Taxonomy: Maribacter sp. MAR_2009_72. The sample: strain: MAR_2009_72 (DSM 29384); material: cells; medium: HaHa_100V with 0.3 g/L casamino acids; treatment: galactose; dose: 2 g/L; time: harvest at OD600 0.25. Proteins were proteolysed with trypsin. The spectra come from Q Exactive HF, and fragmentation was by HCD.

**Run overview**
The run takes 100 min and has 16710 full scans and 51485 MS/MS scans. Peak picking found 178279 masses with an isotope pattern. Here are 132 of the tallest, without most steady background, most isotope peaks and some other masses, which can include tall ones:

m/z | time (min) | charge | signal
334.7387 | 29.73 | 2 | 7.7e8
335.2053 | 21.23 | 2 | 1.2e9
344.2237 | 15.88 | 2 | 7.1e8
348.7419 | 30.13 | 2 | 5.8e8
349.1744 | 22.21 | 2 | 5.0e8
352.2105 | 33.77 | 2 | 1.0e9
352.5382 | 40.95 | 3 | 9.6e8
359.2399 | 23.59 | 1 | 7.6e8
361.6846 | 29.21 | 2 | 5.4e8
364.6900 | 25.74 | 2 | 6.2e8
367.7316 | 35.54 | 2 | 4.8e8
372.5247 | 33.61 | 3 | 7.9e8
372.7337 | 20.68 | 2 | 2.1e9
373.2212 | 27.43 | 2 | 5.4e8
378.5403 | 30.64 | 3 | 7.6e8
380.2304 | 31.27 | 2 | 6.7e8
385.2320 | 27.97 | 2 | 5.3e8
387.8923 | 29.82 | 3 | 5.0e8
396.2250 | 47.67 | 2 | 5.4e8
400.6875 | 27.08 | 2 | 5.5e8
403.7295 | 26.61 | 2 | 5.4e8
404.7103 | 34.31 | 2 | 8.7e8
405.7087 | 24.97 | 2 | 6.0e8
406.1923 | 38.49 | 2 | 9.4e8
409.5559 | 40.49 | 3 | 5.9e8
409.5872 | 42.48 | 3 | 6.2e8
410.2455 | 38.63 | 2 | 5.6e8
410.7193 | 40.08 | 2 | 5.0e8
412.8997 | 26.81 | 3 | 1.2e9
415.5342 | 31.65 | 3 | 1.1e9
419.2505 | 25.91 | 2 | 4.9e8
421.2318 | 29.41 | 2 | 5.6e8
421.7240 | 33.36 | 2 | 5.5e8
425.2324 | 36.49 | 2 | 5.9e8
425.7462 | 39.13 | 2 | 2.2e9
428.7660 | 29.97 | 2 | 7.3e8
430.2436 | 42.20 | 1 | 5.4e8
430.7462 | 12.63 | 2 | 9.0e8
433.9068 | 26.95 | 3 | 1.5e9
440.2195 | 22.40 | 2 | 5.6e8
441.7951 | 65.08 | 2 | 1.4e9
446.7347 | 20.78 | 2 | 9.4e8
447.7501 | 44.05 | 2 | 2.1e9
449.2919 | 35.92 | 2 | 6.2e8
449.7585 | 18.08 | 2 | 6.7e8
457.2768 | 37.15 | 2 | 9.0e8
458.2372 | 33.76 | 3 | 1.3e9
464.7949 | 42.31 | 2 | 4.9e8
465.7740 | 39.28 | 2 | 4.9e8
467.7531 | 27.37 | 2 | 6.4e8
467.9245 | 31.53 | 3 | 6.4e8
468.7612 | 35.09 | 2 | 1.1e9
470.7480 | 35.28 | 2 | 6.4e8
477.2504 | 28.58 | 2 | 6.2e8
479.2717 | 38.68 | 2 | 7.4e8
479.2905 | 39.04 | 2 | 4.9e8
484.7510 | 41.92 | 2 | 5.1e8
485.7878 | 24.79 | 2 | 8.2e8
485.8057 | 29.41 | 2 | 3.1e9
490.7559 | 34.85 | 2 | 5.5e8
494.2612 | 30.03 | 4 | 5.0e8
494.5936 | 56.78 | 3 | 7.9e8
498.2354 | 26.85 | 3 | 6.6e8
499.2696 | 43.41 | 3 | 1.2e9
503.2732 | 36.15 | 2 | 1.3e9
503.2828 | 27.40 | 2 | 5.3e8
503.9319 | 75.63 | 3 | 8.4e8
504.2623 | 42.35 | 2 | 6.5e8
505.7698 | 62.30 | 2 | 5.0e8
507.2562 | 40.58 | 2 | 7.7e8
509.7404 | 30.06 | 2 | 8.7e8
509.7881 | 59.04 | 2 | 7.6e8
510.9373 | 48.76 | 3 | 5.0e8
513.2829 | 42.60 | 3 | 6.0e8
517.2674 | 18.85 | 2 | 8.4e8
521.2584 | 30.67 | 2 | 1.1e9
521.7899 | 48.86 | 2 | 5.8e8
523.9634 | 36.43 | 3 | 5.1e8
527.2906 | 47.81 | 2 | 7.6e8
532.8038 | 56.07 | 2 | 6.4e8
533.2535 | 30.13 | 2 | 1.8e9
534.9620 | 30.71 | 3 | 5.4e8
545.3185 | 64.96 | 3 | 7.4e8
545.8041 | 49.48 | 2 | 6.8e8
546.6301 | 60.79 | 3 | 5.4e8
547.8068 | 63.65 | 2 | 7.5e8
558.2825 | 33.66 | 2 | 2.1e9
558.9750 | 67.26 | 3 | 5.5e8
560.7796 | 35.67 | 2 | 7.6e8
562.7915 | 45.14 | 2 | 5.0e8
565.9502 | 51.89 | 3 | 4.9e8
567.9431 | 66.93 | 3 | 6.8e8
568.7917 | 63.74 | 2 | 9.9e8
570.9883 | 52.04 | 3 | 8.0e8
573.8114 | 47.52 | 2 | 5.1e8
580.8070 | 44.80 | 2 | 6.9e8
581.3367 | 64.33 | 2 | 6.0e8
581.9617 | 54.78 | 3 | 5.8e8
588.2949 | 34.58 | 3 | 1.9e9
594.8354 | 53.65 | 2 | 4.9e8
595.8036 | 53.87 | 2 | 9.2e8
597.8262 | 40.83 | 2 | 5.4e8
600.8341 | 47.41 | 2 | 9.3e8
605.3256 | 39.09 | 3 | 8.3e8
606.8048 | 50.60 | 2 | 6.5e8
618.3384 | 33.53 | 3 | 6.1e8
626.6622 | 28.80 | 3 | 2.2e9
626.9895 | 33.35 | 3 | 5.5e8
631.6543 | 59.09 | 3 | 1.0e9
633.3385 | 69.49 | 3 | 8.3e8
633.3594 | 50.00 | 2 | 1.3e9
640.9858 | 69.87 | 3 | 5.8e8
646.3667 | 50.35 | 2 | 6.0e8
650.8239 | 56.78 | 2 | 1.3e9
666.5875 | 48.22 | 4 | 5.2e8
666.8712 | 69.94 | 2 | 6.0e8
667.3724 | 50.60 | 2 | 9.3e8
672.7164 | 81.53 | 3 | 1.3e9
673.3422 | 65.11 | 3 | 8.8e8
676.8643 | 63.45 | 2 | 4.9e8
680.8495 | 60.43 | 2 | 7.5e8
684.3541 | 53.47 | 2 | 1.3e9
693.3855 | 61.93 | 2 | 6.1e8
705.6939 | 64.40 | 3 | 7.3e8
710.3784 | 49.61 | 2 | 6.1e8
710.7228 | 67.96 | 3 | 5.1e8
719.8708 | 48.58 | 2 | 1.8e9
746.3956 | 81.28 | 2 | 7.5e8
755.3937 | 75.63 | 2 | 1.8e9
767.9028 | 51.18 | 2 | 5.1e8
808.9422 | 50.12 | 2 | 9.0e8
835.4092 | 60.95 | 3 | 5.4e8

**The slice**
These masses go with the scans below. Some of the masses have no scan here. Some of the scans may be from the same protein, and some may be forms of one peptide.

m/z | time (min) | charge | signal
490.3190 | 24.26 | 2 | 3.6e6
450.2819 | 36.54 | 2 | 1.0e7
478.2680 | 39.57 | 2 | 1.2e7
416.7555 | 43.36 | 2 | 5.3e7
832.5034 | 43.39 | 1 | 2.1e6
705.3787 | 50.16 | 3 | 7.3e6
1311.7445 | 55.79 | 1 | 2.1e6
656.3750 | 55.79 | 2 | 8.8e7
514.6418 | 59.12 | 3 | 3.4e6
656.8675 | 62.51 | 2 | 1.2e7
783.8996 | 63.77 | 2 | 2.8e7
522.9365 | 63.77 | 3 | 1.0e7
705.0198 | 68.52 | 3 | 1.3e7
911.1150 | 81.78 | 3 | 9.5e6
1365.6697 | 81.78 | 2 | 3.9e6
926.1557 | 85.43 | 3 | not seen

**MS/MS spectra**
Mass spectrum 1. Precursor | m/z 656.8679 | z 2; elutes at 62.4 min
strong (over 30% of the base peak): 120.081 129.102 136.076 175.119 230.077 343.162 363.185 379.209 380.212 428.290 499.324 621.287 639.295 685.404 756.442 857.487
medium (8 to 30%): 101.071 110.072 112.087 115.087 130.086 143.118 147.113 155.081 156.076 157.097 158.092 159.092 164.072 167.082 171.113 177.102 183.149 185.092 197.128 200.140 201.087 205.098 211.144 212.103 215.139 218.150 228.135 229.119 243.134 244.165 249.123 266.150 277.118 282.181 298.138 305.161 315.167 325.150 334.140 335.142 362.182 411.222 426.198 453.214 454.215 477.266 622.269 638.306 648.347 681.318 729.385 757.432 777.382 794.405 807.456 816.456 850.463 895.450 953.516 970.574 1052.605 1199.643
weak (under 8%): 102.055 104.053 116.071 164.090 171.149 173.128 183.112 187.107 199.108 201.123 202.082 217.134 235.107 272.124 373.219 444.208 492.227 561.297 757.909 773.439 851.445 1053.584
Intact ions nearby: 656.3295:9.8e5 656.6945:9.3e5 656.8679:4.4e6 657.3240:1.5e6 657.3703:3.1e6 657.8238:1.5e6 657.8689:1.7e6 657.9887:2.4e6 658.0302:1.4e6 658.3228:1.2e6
Putative peptide: IN[+0.9840]NLTAWAPLAK
How sure: 0.90
Alternative assignments: INN[+0.9840]LTAWAPLAK 0.10
These differ only in where the modification sits.
Peak labels, taking the likeliest candidate: 428.290 is y4; 129.102 is y1-H2O; 857.487 is y8; 343.162 is b3; 756.442 is y7; 685.404 is y6; 499.324 is y5; 147.113 is y1; 218.150 is y2; 1199.643 is y11; 970.574 is y9; 200.140 is y2-H2O; 159.092 is W immonium; 130.086 is y1-NH3; 282.181 is int. APL; 315.167 is a3; 229.119 is b2; 325.150 is b3-H2O; 444.208 is int. N[+0.9840]NLT; 201.123 is a2

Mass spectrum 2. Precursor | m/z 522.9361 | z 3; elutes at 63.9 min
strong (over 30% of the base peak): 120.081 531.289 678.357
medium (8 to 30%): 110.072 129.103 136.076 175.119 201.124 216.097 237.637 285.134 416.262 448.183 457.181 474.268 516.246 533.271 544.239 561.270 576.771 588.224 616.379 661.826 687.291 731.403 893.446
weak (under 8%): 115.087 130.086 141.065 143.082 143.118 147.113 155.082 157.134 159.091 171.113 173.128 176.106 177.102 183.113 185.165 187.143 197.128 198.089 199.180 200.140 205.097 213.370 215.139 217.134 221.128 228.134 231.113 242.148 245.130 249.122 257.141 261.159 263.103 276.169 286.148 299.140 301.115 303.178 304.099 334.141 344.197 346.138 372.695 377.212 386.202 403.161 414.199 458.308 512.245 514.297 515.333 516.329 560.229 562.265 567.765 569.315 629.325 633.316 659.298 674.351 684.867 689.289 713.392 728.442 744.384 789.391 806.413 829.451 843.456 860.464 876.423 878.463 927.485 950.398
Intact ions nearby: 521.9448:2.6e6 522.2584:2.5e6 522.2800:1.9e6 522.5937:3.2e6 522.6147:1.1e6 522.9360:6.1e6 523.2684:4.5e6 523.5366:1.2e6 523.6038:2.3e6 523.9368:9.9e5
Putative peptide: FGENIISQFGPTTR
How sure: 0.99
Peak labels: 120.081 is F immonium; 531.289 is y5; 678.357 is y6; 474.268 is y4; 175.119 is y1; 561.270 is b5; 893.446 is y8; 237.637 is y4²⁺; 201.124 is int. IS; 533.271 is a5; 448.183 is b4; 216.097 is int. SQ; 544.239 is b5-NH3; 173.128 is int. IS-CO; 205.097 is b2; 377.212 is y3; 257.141 is y5-H2O²⁺; 228.134 is int. NI; 806.413 is y7; 876.423 is y8-NH3; 789.391 is y7-NH3; 200.140 is int. NI-CO; 301.115 is int. GEN; 183.113 is int. IS-H2O; 276.169 is y2; 334.141 is b3; 674.351 is b6; 155.082 is int. GP; 198.089 is int. SQ-H2O; 177.102 is a2; 414.199 is int. GENI
Probable second peptide in the scan: HFGDMVFDTVIQR (3+), giving 285.134 is b2; 303.178 is y2; 416.262 is y3; 457.181 is b4; 515.333 is y4; 588.224 is b5; 616.379 is y5; 687.291 is b6; 731.403 is y6

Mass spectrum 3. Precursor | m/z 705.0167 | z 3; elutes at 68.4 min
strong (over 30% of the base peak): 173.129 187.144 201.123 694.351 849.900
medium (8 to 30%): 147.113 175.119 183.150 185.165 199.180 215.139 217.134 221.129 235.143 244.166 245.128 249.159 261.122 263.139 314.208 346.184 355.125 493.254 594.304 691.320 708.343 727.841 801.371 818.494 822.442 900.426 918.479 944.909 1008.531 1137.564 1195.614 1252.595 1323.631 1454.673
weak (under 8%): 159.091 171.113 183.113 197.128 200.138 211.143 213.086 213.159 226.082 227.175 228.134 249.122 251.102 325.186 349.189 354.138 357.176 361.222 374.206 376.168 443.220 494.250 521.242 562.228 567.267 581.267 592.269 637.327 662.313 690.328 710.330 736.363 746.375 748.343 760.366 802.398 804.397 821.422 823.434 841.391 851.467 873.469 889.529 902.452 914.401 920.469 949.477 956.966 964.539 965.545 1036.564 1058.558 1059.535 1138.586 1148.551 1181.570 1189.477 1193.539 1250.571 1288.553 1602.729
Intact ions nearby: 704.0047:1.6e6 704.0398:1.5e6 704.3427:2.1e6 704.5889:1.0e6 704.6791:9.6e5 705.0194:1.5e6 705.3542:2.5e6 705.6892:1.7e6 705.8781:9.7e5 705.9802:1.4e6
Putative peptide: TVITPFMADEWKGFESVR
How sure: 0.99
Peak labels: 173.129 is a2; 849.900 is y14²⁺; 201.123 is b2; 694.351 is y6; 187.144 is int. IT-CO; 215.139 is int. IT; 727.841 is y12²⁺; 175.119 is y1; 822.442 is y7; 1323.631 is y11; 245.128 is int. PF; 900.426 is y15²⁺; 217.134 is int. PF-CO; 1252.595 is y10; 801.371 is y13²⁺; 1008.531 is y8; 1454.673 is y12; 1137.564 is y9; 314.208 is b3; 185.165 is int. VI-CO; 361.222 is y3; 376.168 is int. PFM; 956.966 is y16²⁺; 159.091 is W immonium; 662.313 is y11²⁺; 197.128 is int. IT-H2O; 183.113 is b2-H2O; 637.327 is y5; 562.228 is int. PFMAD; 213.159 is int. VI; 841.391 is y14-NH3²⁺

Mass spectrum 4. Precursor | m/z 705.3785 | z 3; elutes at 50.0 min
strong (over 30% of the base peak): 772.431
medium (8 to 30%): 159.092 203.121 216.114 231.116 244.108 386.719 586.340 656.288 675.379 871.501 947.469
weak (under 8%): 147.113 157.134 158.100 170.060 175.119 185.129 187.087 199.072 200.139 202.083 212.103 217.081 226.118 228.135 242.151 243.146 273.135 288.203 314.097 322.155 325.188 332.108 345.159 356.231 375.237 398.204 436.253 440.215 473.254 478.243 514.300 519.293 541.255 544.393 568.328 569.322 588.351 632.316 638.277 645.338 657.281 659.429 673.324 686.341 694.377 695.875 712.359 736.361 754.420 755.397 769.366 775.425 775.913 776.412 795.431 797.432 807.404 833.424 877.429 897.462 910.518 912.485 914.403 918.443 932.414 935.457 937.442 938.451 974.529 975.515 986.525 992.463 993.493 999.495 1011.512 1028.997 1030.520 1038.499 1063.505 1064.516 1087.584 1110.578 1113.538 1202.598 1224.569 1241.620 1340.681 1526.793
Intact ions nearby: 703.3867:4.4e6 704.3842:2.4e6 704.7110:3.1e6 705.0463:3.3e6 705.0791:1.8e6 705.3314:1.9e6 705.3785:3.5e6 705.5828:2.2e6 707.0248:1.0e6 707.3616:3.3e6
Putative peptide: MVNKLPNIDTDVPSNVSIR at M+2
How sure: 0.99
Peak labels: 772.431 is y7; 203.121 is a2; 386.719 is y7²⁺; 586.340 is b5; 675.379 is y6; 231.116 is b2; 871.501 is y8; 656.288 is int. PNIDTD; 1241.620 is b11; 175.119 is y1; 1087.584 is y10; 568.328 is b5-H2O; 986.525 is y9; 473.254 is b4; 588.351 is y5; 440.215 is int. PNID; 243.146 is int. NK; 1202.598 is y11; 345.159 is b3; 797.432 is b7; 212.103 is int. PN; 228.135 is int. NI; 375.237 is y3; 325.188 is int. LPN; 754.420 is y7-H2O; 910.518 is b8; 314.097 is int. DTD-H2O; 356.231 is int. NKL; 1526.793 is y14; 332.108 is int. DTD; 217.081 is int. DT; 202.083 is int. SN; 200.139 is int. NI-CO; 398.204 is int. VPSN; 288.203 is y2; 199.072 is int. DT-H2O; 1340.681 is b12; 436.253 is y8²⁺

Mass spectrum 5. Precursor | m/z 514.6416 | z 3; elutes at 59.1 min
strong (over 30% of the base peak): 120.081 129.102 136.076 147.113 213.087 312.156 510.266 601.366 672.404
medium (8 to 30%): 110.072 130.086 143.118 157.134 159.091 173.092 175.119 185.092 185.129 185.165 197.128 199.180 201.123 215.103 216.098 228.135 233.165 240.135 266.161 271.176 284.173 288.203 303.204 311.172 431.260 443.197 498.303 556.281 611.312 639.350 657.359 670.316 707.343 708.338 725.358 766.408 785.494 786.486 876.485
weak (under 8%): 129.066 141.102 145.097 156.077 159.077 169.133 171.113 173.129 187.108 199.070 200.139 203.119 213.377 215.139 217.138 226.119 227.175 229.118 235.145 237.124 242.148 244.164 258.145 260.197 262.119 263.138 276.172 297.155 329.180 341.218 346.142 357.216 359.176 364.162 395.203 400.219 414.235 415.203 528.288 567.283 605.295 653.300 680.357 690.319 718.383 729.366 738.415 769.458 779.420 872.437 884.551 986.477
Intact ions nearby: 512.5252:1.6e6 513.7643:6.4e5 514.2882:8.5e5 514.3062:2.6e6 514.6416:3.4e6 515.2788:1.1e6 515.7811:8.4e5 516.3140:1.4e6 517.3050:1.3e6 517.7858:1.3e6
Putative peptide: GSIVQTAVIAGIQGVK at M+1
How sure: 0.99
Source protein: cyclic pyranopterin monophosphate synthase (SAMN05192545_2043, A0ABY0UJG7, Maribacter dokdonensis)
Peak labels: 672.404 is y7; 129.102 is y1-H2O; 601.366 is y6; 147.113 is y1; 785.494 is y8; 130.086 is y1-NH3; 303.204 is y3; 240.135 is b3-H2O; 657.359 is b7; 639.350 is b7-H2O; 431.260 is y4; 311.172 is int. VQT-H2O; 738.415 is b8-H2O; 258.145 is b3; 341.218 is int. IVQ; 242.148 is int. IAG; 884.551 is y9; 414.235 is y4-NH3; 357.216 is b4; 329.180 is int. VQT; 400.219 is int. VQTA

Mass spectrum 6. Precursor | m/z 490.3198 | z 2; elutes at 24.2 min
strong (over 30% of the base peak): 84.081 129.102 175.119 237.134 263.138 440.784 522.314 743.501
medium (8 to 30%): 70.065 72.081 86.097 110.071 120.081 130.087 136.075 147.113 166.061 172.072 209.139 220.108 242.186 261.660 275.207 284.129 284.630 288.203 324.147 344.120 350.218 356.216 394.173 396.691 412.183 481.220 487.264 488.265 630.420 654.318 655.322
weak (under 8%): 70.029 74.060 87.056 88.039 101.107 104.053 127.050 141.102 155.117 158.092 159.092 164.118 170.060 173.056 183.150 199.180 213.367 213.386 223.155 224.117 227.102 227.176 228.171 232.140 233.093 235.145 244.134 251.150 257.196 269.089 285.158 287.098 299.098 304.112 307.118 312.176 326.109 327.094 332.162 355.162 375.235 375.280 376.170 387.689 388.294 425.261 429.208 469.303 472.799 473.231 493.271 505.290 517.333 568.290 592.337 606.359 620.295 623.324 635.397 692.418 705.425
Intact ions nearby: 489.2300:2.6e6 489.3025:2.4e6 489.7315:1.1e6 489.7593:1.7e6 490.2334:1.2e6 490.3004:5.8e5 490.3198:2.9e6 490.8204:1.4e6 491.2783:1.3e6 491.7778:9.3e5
Putative peptide: VHLIELKK
How sure: 0.99
Source protein: Glycosyltransferase involved in cell wall bisynthesis (SAMN05192545_2221, A0ABY0ULI5, Maribacter dokdonensis)
Peak labels: 129.102 is y1-H2O; 237.134 is b2; 440.784 is y7²⁺; 743.501 is y6; 84.081 is K-NH3 immonium; 110.071 is H immonium; 147.113 is y1; 350.218 is b3; 72.081 is V immonium; 86.097 is L/I immonium; 130.087 is y1-NH3; 275.207 is y2; 356.216 is int. LIE; 630.420 is y5; 209.139 is a2; 388.294 is y3; 705.425 is b6; 101.107 is K immonium; 257.196 is y2-H2O; 469.303 is int. LIEL; 517.333 is y4

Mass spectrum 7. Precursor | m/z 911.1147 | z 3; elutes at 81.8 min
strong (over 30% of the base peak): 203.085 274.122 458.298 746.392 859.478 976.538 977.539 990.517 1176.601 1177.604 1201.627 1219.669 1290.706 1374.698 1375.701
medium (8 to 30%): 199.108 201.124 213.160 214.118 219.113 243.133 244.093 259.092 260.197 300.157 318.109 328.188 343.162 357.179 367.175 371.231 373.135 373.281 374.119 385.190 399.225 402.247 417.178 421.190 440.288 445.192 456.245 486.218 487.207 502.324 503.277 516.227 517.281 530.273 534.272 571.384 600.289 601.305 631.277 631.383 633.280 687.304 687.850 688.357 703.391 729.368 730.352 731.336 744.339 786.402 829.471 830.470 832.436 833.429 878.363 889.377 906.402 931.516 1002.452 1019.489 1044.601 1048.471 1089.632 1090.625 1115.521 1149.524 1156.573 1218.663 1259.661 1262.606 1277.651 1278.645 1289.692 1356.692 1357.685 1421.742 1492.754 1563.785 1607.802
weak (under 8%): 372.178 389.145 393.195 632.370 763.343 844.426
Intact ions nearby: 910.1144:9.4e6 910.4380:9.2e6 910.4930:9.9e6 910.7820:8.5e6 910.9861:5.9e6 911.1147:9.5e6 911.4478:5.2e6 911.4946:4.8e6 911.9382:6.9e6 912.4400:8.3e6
Putative peptide: AMAFLNEELFSTPTWMLDEEILK at M+3
How sure: 0.99
Peak labels: 1375.701 is y11 13C; 859.478 is y7; 990.517 is y8; 1374.698 is y11; 746.392 is y6; 203.085 is b2; 1177.604 is y9 13C; 1176.601 is y9; 274.122 is b3; 1149.524 is b10-NH3; 260.197 is y2; 1002.452 is b9-NH3; 1278.645 is y10 13C; 487.207 is int. LDEE; 688.357 is y11²⁺ 13C; 373.135 is int. NEE; 1019.489 is b9; 1357.685 is y11-H2O 13C; 906.402 is b8; 486.218 is int. LNEE; 1277.651 is y10; 300.157 is int. TPT; 687.850 is y11²⁺; 357.179 is int. LNE; 374.119 is int. DEE; 385.190 is int. PTW; 367.175 is int. PTW-H2O; 421.190 is b4; 1356.692 is y11-H2O; 889.377 is b8-NH3; 729.368 is y6-NH3; 373.281 is y3; 502.324 is y4; 744.339 is int. PTWMLD; 516.227 is int. PTWM; 534.272 is b5; 372.178 is int. EEL; 393.195 is a4

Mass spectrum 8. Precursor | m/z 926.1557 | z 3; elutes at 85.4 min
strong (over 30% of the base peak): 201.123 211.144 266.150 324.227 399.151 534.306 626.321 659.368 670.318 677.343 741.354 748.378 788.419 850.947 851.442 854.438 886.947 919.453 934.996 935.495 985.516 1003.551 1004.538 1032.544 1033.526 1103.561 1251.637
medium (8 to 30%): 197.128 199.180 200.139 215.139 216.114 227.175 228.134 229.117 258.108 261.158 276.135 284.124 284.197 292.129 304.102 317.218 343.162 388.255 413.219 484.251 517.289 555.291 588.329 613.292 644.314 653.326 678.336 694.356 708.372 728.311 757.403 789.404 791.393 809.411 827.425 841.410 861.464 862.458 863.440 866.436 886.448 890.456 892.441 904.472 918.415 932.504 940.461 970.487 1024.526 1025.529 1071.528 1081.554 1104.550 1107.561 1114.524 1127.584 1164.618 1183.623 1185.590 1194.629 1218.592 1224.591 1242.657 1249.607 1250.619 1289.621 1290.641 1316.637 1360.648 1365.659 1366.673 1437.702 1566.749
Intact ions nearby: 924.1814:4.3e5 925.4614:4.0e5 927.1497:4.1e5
Putative peptide: no reliable match

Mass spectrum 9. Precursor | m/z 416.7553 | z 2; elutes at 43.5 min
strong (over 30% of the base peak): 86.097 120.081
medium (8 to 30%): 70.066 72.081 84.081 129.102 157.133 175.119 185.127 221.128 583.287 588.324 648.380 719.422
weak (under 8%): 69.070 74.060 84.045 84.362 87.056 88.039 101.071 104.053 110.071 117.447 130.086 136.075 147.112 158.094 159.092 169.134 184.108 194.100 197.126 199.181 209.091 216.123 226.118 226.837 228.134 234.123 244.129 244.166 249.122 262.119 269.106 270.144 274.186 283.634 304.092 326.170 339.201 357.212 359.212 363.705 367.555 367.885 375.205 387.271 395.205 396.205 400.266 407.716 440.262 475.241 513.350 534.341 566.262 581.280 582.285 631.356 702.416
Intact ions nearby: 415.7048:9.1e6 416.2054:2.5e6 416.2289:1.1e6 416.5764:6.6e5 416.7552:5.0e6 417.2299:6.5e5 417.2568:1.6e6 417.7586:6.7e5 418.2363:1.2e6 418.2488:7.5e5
Putative peptide: IANFLVR
How sure: 0.99
Source protein: Glycosyltransferase involved in cell wall bisynthesis (SAMN05192545_2221, A0ABY0ULI5, Maribacter dokdonensis)
Peak labels: 86.097 is L/I immonium; 120.081 is F immonium; 157.133 is a2; 72.081 is V immonium; 648.380 is y5; 175.119 is y1; 185.127 is b2; 719.422 is y6; 534.341 is y4; 387.271 is y3; 87.056 is N immonium; 274.186 is y2; 262.119 is int. NF; 375.205 is int. NFL; 631.356 is y5-NH3; 234.123 is int. NF-CO; 158.094 is y1-NH3

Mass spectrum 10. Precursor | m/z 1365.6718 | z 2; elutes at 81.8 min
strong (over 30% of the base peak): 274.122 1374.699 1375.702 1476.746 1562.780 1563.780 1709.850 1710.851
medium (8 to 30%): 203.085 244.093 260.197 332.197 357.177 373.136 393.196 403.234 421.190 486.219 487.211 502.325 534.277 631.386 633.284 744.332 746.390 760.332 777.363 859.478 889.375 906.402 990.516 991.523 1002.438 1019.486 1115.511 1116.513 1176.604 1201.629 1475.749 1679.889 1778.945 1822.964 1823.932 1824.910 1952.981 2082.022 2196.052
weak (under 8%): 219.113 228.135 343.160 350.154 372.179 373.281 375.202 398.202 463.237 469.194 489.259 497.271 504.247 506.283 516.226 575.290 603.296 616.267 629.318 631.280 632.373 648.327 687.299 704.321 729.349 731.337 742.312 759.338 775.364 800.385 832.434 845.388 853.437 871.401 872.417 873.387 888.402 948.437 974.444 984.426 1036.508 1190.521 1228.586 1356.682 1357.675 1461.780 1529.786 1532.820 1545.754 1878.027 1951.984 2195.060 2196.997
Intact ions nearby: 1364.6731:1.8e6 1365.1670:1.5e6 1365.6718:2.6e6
Putative peptide: AMAFLNEELFSTPTWMLDEEILK at M+2
How sure: 0.99
Peak labels: 1375.702 is y11 13C; 1374.699 is y11; 1563.780 is y13 13C; 1710.851 is y14 13C; 1562.780 is y13; 1476.746 is y12 13C; 1709.850 is y14; 274.122 is b3; 1475.749 is y12; 746.390 is y6; 991.523 is y8 13C; 1952.981 is y16 13C; 990.516 is y8; 203.085 is b2; 859.478 is y7; 889.375 is b8-NH3; 760.332 is b7-NH3; 421.190 is b4; 486.219 is int. LNEE; 393.196 is a4; 2196.052 is y18 13C; 906.402 is b8; 373.136 is int. NEE; 502.325 is y4; 1176.604 is y9; 1019.486 is b9; 260.197 is y2; 777.363 is b7; 332.197 is int. AFL; 534.277 is b5; 357.177 is int. LNE; 350.154 is int. MAF; 1951.984 is y16; 373.281 is y3; 506.283 is a5; 516.226 is int. PTWM; 372.179 is int. EEL; 888.402 is b8-H2O; 375.202 is int. FLN; 1545.754 is y13-NH3; 2195.060 is y18; 1357.675 is y11-NH3; 504.247 is int. FLNE; 463.237 is int. MAFL; 1356.682 is y11-H2O

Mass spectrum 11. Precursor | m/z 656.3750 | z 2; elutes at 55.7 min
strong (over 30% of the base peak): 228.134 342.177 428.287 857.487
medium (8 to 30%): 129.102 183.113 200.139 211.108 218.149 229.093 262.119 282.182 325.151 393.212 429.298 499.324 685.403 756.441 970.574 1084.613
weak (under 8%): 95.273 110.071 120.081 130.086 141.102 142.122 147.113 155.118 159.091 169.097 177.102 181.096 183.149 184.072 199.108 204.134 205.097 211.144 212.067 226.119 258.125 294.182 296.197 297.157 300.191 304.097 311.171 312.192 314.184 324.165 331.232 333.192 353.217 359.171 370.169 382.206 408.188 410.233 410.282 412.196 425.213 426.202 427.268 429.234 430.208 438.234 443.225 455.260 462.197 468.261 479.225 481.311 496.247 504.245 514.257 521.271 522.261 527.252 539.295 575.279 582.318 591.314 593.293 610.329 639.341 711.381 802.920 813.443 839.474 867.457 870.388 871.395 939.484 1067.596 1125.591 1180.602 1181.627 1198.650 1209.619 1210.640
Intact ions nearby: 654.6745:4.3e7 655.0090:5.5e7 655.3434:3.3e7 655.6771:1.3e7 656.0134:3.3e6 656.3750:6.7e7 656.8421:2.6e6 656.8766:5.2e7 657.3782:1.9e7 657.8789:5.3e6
Relative to scan 1, the neutral mass is about 0.99 Da lighter. Shared peaks include that scan's y1, y2, y4, y5, y6, y7, y8 and y9. Shifted by that mass: that scan's b2 to 228.134, b3 to 342.177, y11 to 1198.650.
Putative peptide: INNLTAWAPLAK
How sure: 0.99
Peak labels: 428.287 is y4; 857.487 is y8; 228.134 is b2; 342.177 is b3; 499.324 is y5; 756.441 is y7; 685.403 is y6; 200.139 is a2; 229.093 is int. NN; 218.149 is y2; 129.102 is y1-H2O; 1084.613 is y10; 325.151 is b3-NH3; 970.574 is y9; 211.108 is b2-NH3; 282.182 is int. APL; 147.113 is y1; 427.268 is a4; 455.260 is b4; 211.144 is int. PL; 159.091 is W immonium; 314.184 is a3; 430.208 is int. TAWA; 130.086 is y1-NH3; 141.102 is int. AP-CO; 183.149 is int. PL-CO; 353.217 is int. APLA; 331.232 is y3; 258.125 is int. AW; 359.171 is int. TAW; 1198.650 is y11; 324.165 is b3-H2O; 169.097 is int. AP; 438.234 is b4-NH3; 468.261 is int. WAPL; 1181.627 is y11-NH3; 839.474 is y8-H2O; 443.225 is int. NNLT; 1067.596 is y10-NH3; 591.314 is y11-NH3²⁺

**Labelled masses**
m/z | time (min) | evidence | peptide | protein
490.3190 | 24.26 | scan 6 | VHLIELKK | Glycosyltransferase involved in cell wall bisynthesis (A0ABY0ULI5)
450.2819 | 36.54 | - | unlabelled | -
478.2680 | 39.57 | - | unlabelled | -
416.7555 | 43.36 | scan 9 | IANFLVR | Glycosyltransferase involved in cell wall bisynthesis (A0ABY0ULI5)
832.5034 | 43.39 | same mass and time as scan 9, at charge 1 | IANFLVR | Glycosyltransferase involved in cell wall bisynthesis (A0ABY0ULI5)
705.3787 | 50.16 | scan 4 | MVNKLPNIDTDVPSNVSIR at M+2 | -
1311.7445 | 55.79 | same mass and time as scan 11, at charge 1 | INNLTAWAPLAK | -
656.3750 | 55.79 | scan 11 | INNLTAWAPLAK | -
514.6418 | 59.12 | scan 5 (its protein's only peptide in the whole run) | GSIVQTAVIAGIQGVK at M+1 | cyclic pyranopterin monophosphate synthase (A0ABY0UJG7) (rests on one peptide)
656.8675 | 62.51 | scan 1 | IN[+0.9840]NLTAWAPLAK (site uncertain) | -
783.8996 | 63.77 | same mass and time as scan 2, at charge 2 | FGENIISQFGPTTR | -
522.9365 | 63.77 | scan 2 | FGENIISQFGPTTR | -
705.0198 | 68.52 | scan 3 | TVITPFMADEWKGFESVR | -
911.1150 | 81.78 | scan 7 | AMAFLNEELFSTPTWMLDEEILK at M+3 | -
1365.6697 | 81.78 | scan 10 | AMAFLNEELFSTPTWMLDEEILK at M+2 | -
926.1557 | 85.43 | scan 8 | unlabelled | -

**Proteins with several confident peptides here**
- Scans 6 and 9: 2 peptides of Glycosyltransferase involved in cell wall bisynthesis (SAMN05192545_2221, A0ABY0ULI5, Maribacter dokdonensis). These scans cover residues 63-70 and 138-144 of its 319 residues.